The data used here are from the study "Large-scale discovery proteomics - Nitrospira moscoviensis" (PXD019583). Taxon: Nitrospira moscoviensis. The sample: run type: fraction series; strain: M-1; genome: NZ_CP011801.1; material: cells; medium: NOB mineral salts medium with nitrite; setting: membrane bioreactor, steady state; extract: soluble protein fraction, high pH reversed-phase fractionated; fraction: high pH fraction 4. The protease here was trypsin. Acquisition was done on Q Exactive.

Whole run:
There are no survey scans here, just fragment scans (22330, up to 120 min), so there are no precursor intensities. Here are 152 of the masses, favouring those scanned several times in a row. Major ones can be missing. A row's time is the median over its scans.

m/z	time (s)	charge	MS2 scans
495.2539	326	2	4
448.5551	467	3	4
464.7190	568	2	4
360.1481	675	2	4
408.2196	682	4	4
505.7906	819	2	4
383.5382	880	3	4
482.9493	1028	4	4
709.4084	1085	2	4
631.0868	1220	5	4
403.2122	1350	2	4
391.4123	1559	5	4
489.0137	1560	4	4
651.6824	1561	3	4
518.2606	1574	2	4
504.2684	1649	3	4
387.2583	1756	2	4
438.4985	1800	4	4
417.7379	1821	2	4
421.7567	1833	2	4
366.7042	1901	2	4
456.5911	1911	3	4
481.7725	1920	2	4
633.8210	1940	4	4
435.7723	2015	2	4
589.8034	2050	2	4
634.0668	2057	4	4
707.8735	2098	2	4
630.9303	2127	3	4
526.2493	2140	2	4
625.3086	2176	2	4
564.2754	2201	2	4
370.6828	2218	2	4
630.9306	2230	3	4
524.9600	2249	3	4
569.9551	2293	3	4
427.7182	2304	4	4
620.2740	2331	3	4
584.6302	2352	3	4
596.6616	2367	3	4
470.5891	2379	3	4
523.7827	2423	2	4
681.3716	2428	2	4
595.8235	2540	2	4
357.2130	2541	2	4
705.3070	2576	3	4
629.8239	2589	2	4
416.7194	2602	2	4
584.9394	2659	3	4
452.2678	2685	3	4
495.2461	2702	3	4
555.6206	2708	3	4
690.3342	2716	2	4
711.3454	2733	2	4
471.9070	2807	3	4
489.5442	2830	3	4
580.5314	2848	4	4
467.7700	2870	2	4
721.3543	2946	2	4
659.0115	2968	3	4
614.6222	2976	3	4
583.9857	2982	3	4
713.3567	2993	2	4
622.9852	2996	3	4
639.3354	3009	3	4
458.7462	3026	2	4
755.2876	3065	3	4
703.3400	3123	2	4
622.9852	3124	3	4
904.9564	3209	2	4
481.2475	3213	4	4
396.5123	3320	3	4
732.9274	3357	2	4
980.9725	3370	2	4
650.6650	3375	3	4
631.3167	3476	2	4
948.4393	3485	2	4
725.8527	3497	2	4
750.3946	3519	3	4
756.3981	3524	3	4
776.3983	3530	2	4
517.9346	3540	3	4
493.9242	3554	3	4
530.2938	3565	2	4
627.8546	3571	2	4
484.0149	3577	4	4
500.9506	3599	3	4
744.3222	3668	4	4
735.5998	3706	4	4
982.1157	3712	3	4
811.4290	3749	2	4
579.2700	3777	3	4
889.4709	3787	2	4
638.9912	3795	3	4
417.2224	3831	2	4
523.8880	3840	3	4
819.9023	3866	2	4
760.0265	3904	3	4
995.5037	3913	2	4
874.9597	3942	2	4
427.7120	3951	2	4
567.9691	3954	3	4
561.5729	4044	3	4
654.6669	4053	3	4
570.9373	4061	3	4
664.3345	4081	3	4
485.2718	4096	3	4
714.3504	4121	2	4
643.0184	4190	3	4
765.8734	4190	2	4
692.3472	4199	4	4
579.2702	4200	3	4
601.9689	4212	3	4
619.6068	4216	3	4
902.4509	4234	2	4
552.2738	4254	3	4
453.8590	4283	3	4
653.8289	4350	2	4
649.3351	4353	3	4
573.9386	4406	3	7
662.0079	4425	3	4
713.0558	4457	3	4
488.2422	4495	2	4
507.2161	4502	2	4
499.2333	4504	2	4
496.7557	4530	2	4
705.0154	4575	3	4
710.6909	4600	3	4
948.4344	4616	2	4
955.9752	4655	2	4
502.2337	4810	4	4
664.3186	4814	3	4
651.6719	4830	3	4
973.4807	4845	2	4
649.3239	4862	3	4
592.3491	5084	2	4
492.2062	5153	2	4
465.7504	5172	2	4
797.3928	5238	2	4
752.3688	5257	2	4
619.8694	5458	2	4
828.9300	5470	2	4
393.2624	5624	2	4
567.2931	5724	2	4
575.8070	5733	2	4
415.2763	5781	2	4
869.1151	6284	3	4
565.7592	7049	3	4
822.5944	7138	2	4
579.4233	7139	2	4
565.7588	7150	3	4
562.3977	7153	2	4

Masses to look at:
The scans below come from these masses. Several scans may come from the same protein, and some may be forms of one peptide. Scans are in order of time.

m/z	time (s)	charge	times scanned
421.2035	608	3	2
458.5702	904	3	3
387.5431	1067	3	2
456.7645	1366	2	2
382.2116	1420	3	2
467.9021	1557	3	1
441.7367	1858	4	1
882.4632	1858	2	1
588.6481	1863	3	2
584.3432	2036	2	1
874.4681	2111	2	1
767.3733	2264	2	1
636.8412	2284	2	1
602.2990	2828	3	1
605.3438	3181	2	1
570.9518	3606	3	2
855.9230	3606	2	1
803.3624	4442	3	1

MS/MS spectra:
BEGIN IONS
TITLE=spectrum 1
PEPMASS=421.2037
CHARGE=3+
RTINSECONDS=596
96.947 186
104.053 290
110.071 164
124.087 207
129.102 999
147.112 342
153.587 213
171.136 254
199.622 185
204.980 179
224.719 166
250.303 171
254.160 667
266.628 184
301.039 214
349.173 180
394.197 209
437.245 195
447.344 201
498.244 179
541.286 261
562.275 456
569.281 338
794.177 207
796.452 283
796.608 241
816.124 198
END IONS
Likeliest peptide: RPPM[Oxidation]AMVNSDK (very strong)
Annotated peaks: 147.112 -> y1; 349.173 -> y3; 562.275 -> y5; 254.160 -> b2; 498.244 -> b4; 569.281 -> b5; 129.102 -> y1-H2O; 541.286 -> a5; 104.053 -> imm. M

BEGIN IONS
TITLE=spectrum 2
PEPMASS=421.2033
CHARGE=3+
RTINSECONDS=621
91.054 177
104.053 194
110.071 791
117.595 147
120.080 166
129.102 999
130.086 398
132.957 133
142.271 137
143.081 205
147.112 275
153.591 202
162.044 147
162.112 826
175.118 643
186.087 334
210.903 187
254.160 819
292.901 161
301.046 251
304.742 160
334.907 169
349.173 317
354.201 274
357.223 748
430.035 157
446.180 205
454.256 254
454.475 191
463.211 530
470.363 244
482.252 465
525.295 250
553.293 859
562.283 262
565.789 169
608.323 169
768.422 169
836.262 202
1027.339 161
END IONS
Same precursor as scan 1 and at about the same time. A modification may sit on another residue here, which would move the fragments between the two sites. Shared peaks include that scan's b2, y1, y3 and y5.
Likeliest peptide: RPPMAM[Oxidation]VNSDK (very strong)
Annotated peaks: 147.112 -> y1; 349.173 -> y3; 463.211 -> y4; 562.283 -> y5; 254.160 -> b2; 482.252 -> b4; 553.293 -> b5; 129.102 -> y1-H2O; 130.086 -> y1-NH3; 446.180 -> y4-NH3; 454.256 -> a4; 525.295 -> a5; 104.053 -> imm. M

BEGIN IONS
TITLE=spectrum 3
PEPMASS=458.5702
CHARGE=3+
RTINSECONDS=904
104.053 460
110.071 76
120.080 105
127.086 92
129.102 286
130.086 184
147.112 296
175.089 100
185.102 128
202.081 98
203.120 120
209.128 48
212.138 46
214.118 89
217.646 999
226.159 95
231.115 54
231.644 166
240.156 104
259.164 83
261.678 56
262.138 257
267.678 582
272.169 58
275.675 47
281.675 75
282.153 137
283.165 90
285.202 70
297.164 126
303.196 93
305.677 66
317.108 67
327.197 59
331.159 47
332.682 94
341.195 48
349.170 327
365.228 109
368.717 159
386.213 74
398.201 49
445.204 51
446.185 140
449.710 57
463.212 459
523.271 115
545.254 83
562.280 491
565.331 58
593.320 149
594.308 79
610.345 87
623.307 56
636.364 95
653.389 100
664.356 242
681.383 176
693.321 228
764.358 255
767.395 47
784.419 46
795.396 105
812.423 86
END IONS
Relative to scan 1, this peptide measures about 112.10 Da heavier. Recurring here: scan 1's y1, y3 and y5. Moved by the same mass: that scan's b4 to 610.345 (b5 here), b5 to 681.383 (b6 here).
Likeliest peptide: KRPPMAMVNSDK (very strong)
Annotated peaks: 147.112 -> y1; 262.138 -> y2; 349.170 -> y3; 175.089 -> y3++; 463.212 -> y4; 562.280 -> y5; 693.321 -> y6; 764.358 -> y7; 545.254 -> y10++; 623.307 -> y11++; 285.202 -> b2; 240.156 -> b4++; 610.345 -> b5; 305.677 -> b5++; 681.383 -> b6; 341.195 -> b6++; 812.423 -> b7; 129.102 -> y1-H2O; 130.086 -> y1-NH3; 331.159 -> y3-H2O; 445.204 -> y4-H2O; 446.185 -> y4-NH3; 365.228 -> b3-NH3; 231.644 -> b4-NH3++; 593.320 -> b5-NH3; 297.164 -> b5-NH3++; 664.356 -> b6-NH3; 332.682 -> b6-NH3++; 795.396 -> b7-NH3; 398.201 -> b7-NH3++; 653.389 -> a6; 202.081 -> int. NS; 203.120 -> int. MV-CO; 214.118 -> int. VN; 231.115 -> int. MV; 317.108 -> int. NSD; 104.053 -> imm. M

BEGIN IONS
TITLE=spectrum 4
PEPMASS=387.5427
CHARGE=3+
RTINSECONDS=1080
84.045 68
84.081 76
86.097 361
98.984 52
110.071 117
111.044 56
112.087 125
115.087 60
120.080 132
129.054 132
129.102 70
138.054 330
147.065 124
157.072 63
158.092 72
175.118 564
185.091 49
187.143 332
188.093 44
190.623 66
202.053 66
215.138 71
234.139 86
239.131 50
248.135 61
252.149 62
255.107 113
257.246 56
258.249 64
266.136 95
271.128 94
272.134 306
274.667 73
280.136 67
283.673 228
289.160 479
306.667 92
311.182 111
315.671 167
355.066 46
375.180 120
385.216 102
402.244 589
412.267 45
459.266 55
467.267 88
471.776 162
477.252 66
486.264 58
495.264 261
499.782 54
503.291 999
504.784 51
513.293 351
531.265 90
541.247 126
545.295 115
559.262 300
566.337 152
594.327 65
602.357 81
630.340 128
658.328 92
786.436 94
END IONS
Likeliest peptide: AM[Oxidation]RPSVTLNR (very strong)
Annotated peaks: 175.118 -> y1; 289.160 -> y2; 402.244 -> y3; 503.291 -> y4; 252.149 -> y4++; 602.357 -> y5; 786.436 -> y7; 471.776 -> y8++; 545.295 -> y9++; 375.180 -> b3; 188.093 -> b3++; 559.262 -> b5; 280.136 -> b5++; 658.328 -> b6; 158.092 -> y1-NH3; 272.134 -> y2-NH3; 385.216 -> y3-NH3; 486.264 -> y4-NH3; 513.293 -> y9-CH4SO++; 311.182 -> b3-CH4SO; 495.264 -> b5-CH4SO; 541.247 -> b5-H2O; 271.128 -> b5-H2O++; 531.265 -> a5; 630.340 -> a6; 185.091 -> int. PS; 187.143 -> int. TL-CO; 215.138 -> int. TL; 86.097 -> imm. L/I; 112.087 -> imm. R-NH3

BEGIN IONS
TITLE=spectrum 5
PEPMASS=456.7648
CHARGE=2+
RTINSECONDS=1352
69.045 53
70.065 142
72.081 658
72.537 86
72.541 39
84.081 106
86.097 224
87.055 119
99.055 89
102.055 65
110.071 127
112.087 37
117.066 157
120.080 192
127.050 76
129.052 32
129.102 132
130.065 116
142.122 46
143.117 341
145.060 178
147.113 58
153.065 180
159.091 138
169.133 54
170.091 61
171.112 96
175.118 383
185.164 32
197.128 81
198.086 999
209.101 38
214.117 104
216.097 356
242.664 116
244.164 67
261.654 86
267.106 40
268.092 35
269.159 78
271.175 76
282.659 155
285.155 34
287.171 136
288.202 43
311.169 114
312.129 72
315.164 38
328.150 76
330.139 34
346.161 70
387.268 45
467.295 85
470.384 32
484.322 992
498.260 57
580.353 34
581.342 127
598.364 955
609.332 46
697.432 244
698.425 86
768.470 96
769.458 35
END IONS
Likeliest peptide: GSAVNPVLR (very strong)
Annotated peaks: 175.118 -> y1; 288.202 -> y2; 387.268 -> y3; 484.322 -> y4; 242.664 -> y4++; 598.364 -> y5; 697.432 -> y6; 768.470 -> y7; 145.060 -> b2; 216.097 -> b3; 315.164 -> b4; 271.175 -> y2-NH3; 467.295 -> y4-NH3; 581.342 -> y5-NH3; 127.050 -> b2-H2O; 198.086 -> b3-H2O; 117.066 -> a2; 287.171 -> a4; 143.117 -> int. AV-CO; 169.133 -> int. PV-CO; 171.112 -> int. AV; 197.128 -> int. PV; 214.117 -> int. VN; 285.155 -> int. AVN; 311.169 -> int. VNP; 70.065 -> imm. P; 72.081 -> imm. V; 86.097 -> imm. L/I; 87.055 -> imm. N; 112.087 -> imm. R-NH3

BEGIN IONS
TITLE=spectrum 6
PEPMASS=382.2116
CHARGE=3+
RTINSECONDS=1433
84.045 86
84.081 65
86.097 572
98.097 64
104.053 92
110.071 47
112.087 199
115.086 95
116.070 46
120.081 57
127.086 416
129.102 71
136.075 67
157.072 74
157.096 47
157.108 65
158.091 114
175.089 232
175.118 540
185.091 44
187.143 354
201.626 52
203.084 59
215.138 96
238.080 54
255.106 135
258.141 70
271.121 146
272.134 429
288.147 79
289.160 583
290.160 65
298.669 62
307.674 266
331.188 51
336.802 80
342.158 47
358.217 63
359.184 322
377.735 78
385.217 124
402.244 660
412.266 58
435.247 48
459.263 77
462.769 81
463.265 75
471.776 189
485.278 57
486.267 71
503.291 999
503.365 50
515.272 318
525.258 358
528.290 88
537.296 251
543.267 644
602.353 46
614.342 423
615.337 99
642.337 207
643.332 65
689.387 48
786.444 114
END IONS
Compared with scan 4, the neutral mass is about 15.99 Da lighter. Shared peaks include that scan's y1, y2, y3, y4, y5, y7 and y8++. Moved by the same mass, divided by the ion's charge: scan 4's b3 to 359.184, b5 to 543.267, b5++ to 272.134, b6 to 642.337, y9++ to 537.296.
Likeliest peptide: AMRPSVTLNR (very strong)
Annotated peaks: 175.118 -> y1; 289.160 -> y2; 402.244 -> y3; 201.626 -> y3++; 503.291 -> y4; 602.353 -> y5; 689.387 -> y6; 786.444 -> y7; 471.776 -> y8++; 537.296 -> y9++; 203.084 -> b2; 359.184 -> b3; 543.267 -> b5; 272.134 -> b5++; 642.337 -> b6; 157.108 -> y1-H2O; 158.091 -> y1-NH3; 385.217 -> y3-NH3; 485.278 -> y4-H2O; 486.267 -> y4-NH3; 462.769 -> y8-H2O++; 463.265 -> y8-NH3++; 528.290 -> y9-H2O++; 342.158 -> b3-NH3; 525.258 -> b5-H2O; 175.089 -> a2; 331.188 -> a3; 515.272 -> a5; 614.342 -> a6; 157.096 -> int. PS-CO; 185.091 -> int. PS; 187.143 -> int. TL-CO; 215.138 -> int. TL; 288.147 -> int. MR; 86.097 -> imm. L/I; 104.053 -> imm. M; 112.087 -> imm. R-NH3

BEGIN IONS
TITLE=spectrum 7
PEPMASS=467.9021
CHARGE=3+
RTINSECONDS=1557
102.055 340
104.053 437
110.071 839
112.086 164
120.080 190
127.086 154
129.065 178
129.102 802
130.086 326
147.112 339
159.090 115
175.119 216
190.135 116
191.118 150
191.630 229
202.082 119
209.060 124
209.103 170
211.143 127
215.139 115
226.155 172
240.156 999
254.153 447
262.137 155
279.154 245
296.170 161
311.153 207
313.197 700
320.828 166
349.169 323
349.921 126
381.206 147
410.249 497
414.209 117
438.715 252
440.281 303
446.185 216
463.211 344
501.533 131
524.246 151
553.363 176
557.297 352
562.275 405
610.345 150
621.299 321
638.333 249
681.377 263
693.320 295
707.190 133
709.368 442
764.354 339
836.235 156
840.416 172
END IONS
Against scan 3, the neutral mass is about 28.00 Da heavier. The peaks in common include scan 3's y1, y2, y3, y4, y5, y6 and y7. Moved by the same mass, divided by the ion's charge: that scan's b2 to 313.197, b4++ to 254.153, b5 to 638.333, b6 to 709.368, b7 to 840.416.
Likeliest peptide: K[Formyl]RPPMAMVNSDK (moderate); alternatively [Formyl]-KRPPMAMVNSDK (very weak)
The peaks do not settle the modification site.
Annotated peaks (first sequence): 147.112 -> y1; 262.137 -> y2; 349.169 -> y3; 463.211 -> y4; 562.275 -> y5; 693.320 -> y6; 764.354 -> y7; 313.197 -> b2; 410.249 -> b3; 254.153 -> b4++; 638.333 -> b5; 709.368 -> b6; 840.416 -> b7; 130.086 -> y1-NH3; 446.185 -> y4-NH3; 296.170 -> b2-NH3; 129.102 -> a1; 610.345 -> a5; 681.377 -> a6; 202.082 -> int. NS; 104.053 -> imm. M; 112.086 -> imm. R-NH3

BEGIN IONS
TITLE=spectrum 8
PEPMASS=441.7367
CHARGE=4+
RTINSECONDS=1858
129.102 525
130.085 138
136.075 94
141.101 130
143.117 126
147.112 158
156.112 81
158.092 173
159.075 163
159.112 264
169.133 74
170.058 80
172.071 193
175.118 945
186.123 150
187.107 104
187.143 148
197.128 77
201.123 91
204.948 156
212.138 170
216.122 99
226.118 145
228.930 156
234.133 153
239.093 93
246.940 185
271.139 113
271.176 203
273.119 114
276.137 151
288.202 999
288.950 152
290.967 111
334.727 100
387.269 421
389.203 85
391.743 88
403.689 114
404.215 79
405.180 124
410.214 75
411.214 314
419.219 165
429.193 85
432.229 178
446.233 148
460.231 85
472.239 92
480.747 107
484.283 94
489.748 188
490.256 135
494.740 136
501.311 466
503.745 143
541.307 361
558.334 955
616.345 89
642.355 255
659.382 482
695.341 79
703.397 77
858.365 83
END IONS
Likeliest peptide: M[Oxidation]KEGKDTISVTGNVLR (very strong)
Annotated peaks: 175.118 -> y1; 288.202 -> y2; 387.269 -> y3; 501.311 -> y4; 558.334 -> y5; 659.382 -> y6; 276.137 -> b2; 405.180 -> b3; 403.689 -> b7++; 460.231 -> b8++; 503.745 -> b9++; 158.092 -> y1-NH3; 271.176 -> y2-NH3; 484.283 -> y4-NH3; 541.307 -> y5-NH3; 642.355 -> y6-NH3; 212.138 -> b2-CH4SO; 494.740 -> b9-H2O++; 159.075 -> int. TG; 159.112 -> int. SV-CO; 172.071 -> int. GN; 186.123 -> int. GK; 187.107 -> int. SV; 201.123 -> int. IS; 271.139 -> int. GNV; 273.119 -> int. TGN

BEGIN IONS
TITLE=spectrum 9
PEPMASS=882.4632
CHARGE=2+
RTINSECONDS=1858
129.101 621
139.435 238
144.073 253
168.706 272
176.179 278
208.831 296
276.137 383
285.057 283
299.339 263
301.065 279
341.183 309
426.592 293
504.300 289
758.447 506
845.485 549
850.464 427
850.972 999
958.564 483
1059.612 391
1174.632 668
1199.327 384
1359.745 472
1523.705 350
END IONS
Likeliest peptide: M[Oxidation]KEGKDTISVTGNVLR (strong)
Annotated peaks: 758.447 -> y7; 845.485 -> y8; 958.564 -> y9; 1059.612 -> y10; 1174.632 -> y11; 1359.745 -> y13; 276.137 -> b2; 341.183 -> b3-CH4SO; 850.464 -> precursor-CH4SO++

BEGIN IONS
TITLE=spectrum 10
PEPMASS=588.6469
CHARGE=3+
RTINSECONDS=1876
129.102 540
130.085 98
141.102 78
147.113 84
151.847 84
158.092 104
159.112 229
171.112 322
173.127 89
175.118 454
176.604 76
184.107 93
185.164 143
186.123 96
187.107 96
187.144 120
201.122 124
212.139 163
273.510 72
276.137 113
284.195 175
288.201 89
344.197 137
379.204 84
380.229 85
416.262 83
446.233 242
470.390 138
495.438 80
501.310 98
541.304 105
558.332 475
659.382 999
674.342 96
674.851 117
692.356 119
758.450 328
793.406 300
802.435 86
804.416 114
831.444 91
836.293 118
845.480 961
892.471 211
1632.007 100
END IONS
The same neutral mass as scan 8, in a different charge state and at about the same time. Recurring here: that scan's b2, y1, y2, y4, y5 and y6.
Likeliest peptide: M[Oxidation]KEGKDTISVTGNVLR (very strong)
Annotated peaks: 175.118 -> y1; 288.201 -> y2; 501.310 -> y4; 558.332 -> y5; 659.382 -> y6; 758.450 -> y7; 845.480 -> y8; 276.137 -> b2; 158.092 -> y1-NH3; 541.304 -> y5-NH3; 212.139 -> b2-CH4SO; 159.112 -> int. SV-CO; 173.127 -> int. IS-CO; 186.123 -> int. GK; 187.107 -> int. SV; 201.122 -> int. IS

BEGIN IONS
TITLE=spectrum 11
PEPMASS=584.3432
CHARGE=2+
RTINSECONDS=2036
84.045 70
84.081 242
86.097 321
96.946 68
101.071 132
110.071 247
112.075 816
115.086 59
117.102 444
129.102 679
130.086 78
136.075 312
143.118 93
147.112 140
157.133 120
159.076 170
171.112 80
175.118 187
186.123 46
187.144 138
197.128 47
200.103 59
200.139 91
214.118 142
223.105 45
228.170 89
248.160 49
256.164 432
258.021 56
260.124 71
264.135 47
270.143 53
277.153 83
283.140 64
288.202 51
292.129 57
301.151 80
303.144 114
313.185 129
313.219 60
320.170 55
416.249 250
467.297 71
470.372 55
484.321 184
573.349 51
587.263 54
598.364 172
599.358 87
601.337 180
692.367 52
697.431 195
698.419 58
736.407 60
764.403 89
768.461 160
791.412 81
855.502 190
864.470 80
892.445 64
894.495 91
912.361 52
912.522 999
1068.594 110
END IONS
Relative to scan 5, the neutral mass is about 255.16 Da heavier. Recurring here: that scan's y1, y2, y4, y5 and y6.
Likeliest peptide: VK[Formyl]GSAVNPVLR (strong)
Annotated peaks: 175.118 -> y1; 288.202 -> y2; 484.321 -> y4; 598.364 -> y5; 697.431 -> y6; 855.502 -> y8; 912.522 -> y9; 256.164 -> b2; 313.185 -> b3; 467.297 -> y4-NH3; 277.153 -> b6-NH3++; 228.170 -> a2; 283.140 -> int. K[Formyl]GS-H2O; 301.151 -> int. K[Formyl]GS; 86.097 -> imm. L/I

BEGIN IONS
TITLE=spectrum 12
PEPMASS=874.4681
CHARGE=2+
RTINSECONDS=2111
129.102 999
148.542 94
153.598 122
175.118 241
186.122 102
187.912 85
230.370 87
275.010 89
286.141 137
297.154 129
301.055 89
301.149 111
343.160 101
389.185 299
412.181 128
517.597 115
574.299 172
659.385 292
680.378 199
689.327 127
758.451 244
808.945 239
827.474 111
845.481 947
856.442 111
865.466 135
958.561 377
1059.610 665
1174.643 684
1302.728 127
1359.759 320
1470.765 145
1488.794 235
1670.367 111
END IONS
Compared with scan 9, this peptide measures about 15.99 Da lighter. Recurring here: that scan's y7, y8, y9, y10, y11 and y13.
Likeliest peptide: MKEGKDTISVTGNVLR (very strong)
Annotated peaks: 175.118 -> y1; 659.385 -> y6; 758.451 -> y7; 845.481 -> y8; 958.561 -> y9; 1059.610 -> y10; 1174.643 -> y11; 1302.728 -> y12; 1359.759 -> y13; 680.378 -> y13++; 1488.794 -> y14; 808.945 -> y15++; 389.185 -> b3; 574.299 -> b5; 689.327 -> b6; 827.474 -> y8-H2O; 1470.765 -> y14-H2O; 865.466 -> precursor-H2O++; 186.122 -> int. GK; 301.149 -> int. GKD

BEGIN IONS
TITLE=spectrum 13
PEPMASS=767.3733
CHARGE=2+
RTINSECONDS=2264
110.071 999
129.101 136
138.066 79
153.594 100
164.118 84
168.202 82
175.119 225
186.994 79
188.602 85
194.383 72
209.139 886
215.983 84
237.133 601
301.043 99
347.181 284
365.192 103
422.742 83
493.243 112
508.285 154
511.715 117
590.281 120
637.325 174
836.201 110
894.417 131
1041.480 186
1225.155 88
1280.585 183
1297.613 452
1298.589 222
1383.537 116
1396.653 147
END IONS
Likeliest peptide: HVQQFQEEGYLR (very strong)
Annotated peaks: 175.119 -> y1; 508.285 -> y4; 637.325 -> y5; 894.417 -> y7; 1041.480 -> y8; 1297.613 -> y10; 237.133 -> b2; 365.192 -> b3; 493.243 -> b4; 1280.585 -> y10-NH3; 347.181 -> b3-H2O; 209.139 -> a2; 110.071 -> imm. H

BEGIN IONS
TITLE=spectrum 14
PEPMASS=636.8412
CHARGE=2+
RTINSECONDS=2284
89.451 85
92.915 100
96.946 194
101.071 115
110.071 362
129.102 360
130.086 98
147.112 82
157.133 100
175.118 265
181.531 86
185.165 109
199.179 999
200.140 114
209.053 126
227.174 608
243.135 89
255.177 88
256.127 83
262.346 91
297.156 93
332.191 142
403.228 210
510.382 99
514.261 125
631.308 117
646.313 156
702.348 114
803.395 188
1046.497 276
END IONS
Likeliest peptide: ILADTLDQANAK (strong)
Annotated peaks: 147.112 -> y1; 332.191 -> y3; 403.228 -> y4; 646.313 -> y6; 1046.497 -> y10; 227.174 -> b2; 129.102 -> y1-H2O; 130.086 -> y1-NH3; 200.140 -> y2-H2O; 514.261 -> y5-NH3; 199.179 -> a2; 101.071 -> imm. Q

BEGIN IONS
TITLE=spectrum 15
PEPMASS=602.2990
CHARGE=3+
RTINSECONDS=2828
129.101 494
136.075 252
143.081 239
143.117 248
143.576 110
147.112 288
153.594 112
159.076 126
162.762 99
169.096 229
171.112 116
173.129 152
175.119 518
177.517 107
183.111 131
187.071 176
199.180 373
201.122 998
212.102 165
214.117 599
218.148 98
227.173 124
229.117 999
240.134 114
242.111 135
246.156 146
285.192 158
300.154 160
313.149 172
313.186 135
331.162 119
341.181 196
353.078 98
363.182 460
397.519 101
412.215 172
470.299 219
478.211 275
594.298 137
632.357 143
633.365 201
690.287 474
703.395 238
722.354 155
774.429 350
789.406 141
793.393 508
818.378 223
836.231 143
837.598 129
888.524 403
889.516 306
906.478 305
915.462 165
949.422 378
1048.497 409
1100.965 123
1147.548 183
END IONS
Likeliest peptide: VEVASATVVMKPDDGMR (very strong)
Annotated peaks: 175.119 -> y1; 363.182 -> y3; 478.211 -> y4; 690.287 -> y6; 818.378 -> y7; 949.422 -> y8; 1048.497 -> y9; 1147.548 -> y10; 229.117 -> b2; 201.122 -> a2; 300.154 -> int. EVA; 331.162 -> int. ASAT; 341.181 -> int. KPD

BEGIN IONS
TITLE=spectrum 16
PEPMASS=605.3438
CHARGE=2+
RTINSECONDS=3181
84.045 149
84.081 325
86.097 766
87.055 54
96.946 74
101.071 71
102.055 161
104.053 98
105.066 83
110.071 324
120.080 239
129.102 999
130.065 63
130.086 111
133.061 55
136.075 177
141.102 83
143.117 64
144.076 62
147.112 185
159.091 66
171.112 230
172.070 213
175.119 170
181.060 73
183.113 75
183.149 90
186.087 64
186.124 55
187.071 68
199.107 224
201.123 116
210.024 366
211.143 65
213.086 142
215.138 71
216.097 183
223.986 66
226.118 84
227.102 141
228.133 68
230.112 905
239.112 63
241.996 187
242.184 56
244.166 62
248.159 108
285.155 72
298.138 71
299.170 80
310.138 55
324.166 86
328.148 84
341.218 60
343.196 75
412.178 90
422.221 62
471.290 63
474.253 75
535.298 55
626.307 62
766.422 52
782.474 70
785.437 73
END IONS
Likeliest peptide: TPEANIIKLPN (very strong)
Annotated peaks: 133.061 -> y1; 230.112 -> y2; 343.196 -> y3; 471.290 -> y4; 199.107 -> b2; 328.148 -> b3; 626.307 -> b6; 213.086 -> y2-NH3; 310.138 -> b3-H2O; 171.112 -> a2; 298.138 -> int. PEA; 299.170 -> int. ANI; 341.218 -> int. NII; 412.178 -> int. PEAN; 84.045 -> imm. E-H2O; 84.081 -> imm. K-NH3; 86.097 -> imm. L/I; 87.055 -> imm. N; 102.055 -> imm. E

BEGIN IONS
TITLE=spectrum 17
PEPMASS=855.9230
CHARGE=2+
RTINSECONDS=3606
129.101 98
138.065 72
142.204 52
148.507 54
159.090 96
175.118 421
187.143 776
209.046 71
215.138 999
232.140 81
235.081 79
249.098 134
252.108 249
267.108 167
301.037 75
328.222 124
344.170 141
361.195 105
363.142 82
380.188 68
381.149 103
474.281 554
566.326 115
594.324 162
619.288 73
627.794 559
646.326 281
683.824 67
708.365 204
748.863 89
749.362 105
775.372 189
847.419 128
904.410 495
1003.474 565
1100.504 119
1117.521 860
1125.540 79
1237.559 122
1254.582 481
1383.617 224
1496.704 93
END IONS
Likeliest peptide: TLLEHNVEEGDIWR (very strong)
Annotated peaks: 175.118 -> y1; 361.195 -> y2; 474.281 -> y3; 646.326 -> y5; 775.372 -> y6; 904.410 -> y7; 1003.474 -> y8; 1117.521 -> y9; 1254.582 -> y10; 627.794 -> y10++; 1383.617 -> y11; 1496.704 -> y12; 748.863 -> y12++; 215.138 -> b2; 328.222 -> b3; 594.324 -> b5; 708.365 -> b6; 1237.559 -> b11; 619.288 -> b11++; 344.170 -> y2-NH3; 1100.504 -> y9-NH3; 187.143 -> a2; 566.326 -> a5; 847.419 -> precursor-NH3++; 249.098 -> int. EH-H2O; 252.108 -> int. HN; 267.108 -> int. EH; 363.142 -> int. EHN-H2O; 380.188 -> int. LEH; 381.149 -> int. EHN; 159.090 -> imm. W; 749.362 -> y12++ iso1

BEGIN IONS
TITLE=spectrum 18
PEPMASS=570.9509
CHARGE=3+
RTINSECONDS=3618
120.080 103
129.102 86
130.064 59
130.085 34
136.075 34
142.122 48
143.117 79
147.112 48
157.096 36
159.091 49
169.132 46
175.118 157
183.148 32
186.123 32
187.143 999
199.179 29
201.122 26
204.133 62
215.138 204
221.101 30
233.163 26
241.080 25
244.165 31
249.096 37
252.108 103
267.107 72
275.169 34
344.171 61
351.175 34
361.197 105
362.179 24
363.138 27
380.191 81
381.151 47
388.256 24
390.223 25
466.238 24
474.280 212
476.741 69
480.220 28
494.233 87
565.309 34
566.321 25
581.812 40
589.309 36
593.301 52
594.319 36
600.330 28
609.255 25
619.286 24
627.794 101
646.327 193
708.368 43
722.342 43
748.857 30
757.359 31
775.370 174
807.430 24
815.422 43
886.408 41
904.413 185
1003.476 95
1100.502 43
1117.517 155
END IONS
The same neutral mass as scan 17, in a different charge state and at about the same time. Shared peaks include scan 17's y3, y5, y6, y7, y8, y9, y10++ and y12++.
Likeliest peptide: TLLEHNVEEGDIWR (very strong)
Annotated peaks: 175.118 -> y1; 361.197 -> y2; 474.280 -> y3; 589.309 -> y4; 646.327 -> y5; 775.370 -> y6; 904.413 -> y7; 1003.476 -> y8; 1117.517 -> y9; 627.794 -> y10++; 748.857 -> y12++; 215.138 -> b2; 594.319 -> b5; 708.368 -> b6; 807.430 -> b7; 619.286 -> b11++; 344.171 -> y2-NH3; 757.359 -> y6-H2O; 886.408 -> y7-H2O; 1100.502 -> y9-NH3; 187.143 -> a2; 249.096 -> int. EH-H2O; 252.108 -> int. HN; 267.107 -> int. EH; 351.175 -> int. HNV; 362.179 -> int. LEH-H2O; 363.138 -> int. EHN-H2O; 380.191 -> int. LEH; 381.151 -> int. EHN; 480.220 -> int. EHNV; 494.233 -> int. LEHN; 159.091 -> imm. W
Likely also present: VGLFEPIHGSAPDIAGK (3+), giving 147.112 -> y1; 157.096 -> b2; 204.133 -> y2; 275.169 -> y3; 388.256 -> y4; 600.330 -> y6; 815.422 -> y9

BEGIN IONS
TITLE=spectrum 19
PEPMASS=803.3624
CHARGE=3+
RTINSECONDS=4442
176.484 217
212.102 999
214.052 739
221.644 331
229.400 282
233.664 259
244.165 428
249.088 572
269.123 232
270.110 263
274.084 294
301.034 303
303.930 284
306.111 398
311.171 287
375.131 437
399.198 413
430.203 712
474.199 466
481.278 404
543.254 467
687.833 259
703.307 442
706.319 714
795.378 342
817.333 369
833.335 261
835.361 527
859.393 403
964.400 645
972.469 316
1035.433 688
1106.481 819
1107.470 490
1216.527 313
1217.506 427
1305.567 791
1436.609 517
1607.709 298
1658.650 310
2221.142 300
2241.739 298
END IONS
Likeliest peptide: TM[Oxidation]GSVPNVGLMAQAAEEYGSHDK (very strong)
Annotated peaks: 399.198 -> y3; 543.254 -> y5; 706.319 -> y6; 835.361 -> y7; 964.400 -> y8; 1035.433 -> y9; 1106.481 -> y10; 1305.567 -> y12; 1436.609 -> y13; 249.088 -> b2; 306.111 -> b3; 703.307 -> b7; 859.393 -> b9; 972.469 -> b10; 817.333 -> y7-H2O; 1216.527 -> y11-H2O; 1217.506 -> y11-NH3; 375.131 -> b4-H2O; 474.199 -> b5-H2O; 212.102 -> int. PN; 311.171 -> int. VPN; 481.278 -> int. PNVGL

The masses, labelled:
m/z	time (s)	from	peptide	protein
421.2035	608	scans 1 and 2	RPPMAM[Oxidation]VNSDK	idh
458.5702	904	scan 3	KRPPMAMVNSDK	idh
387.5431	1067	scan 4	AM[Oxidation]RPSVTLNR	idh
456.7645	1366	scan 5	GSAVNPVLR	idh
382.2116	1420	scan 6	AMRPSVTLNR	idh
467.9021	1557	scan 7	K[Formyl]RPPMAMVNSDK (site uncertain)	idh
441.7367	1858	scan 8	M[Oxidation]KEGKDTISVTGNVLR	idh
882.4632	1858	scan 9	M[Oxidation]KEGKDTISVTGNVLR	idh
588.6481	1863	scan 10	M[Oxidation]KEGKDTISVTGNVLR	idh
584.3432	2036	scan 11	VK[Formyl]GSAVNPVLR	idh
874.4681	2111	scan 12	MKEGKDTISVTGNVLR	idh
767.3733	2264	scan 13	HVQQFQEEGYLR	idh
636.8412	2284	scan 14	ILADTLDQANAK	idh
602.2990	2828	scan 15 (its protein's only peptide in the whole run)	VEVASATVVMKPDDGMR	dTTP/UTP pyrophosphatase (A0A0K2GI87) (rests on one peptide)
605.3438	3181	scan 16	TPEANIIKLPN	idh
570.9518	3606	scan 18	TLLEHNVEEGDIWR	idh
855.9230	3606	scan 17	TLLEHNVEEGDIWR	idh
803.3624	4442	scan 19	TM[Oxidation]GSVPNVGLMAQAAEEYGSHDK	idh

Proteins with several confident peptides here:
- Scans 1, 2, 3, 4, 5, 6, 7, 8, 9, 10, 11, 12, 13, 14, 16, 17, 18 and 19: 11 peptides of Isocitrate dehydrogenase [NADP] (idh, A0A0K2G8E9). These scans cover residues 76-86, 130-140, 326-337, 404-426, 445-458, 533-548, 590-601, 629-640 and 727-736 of its 743 residues.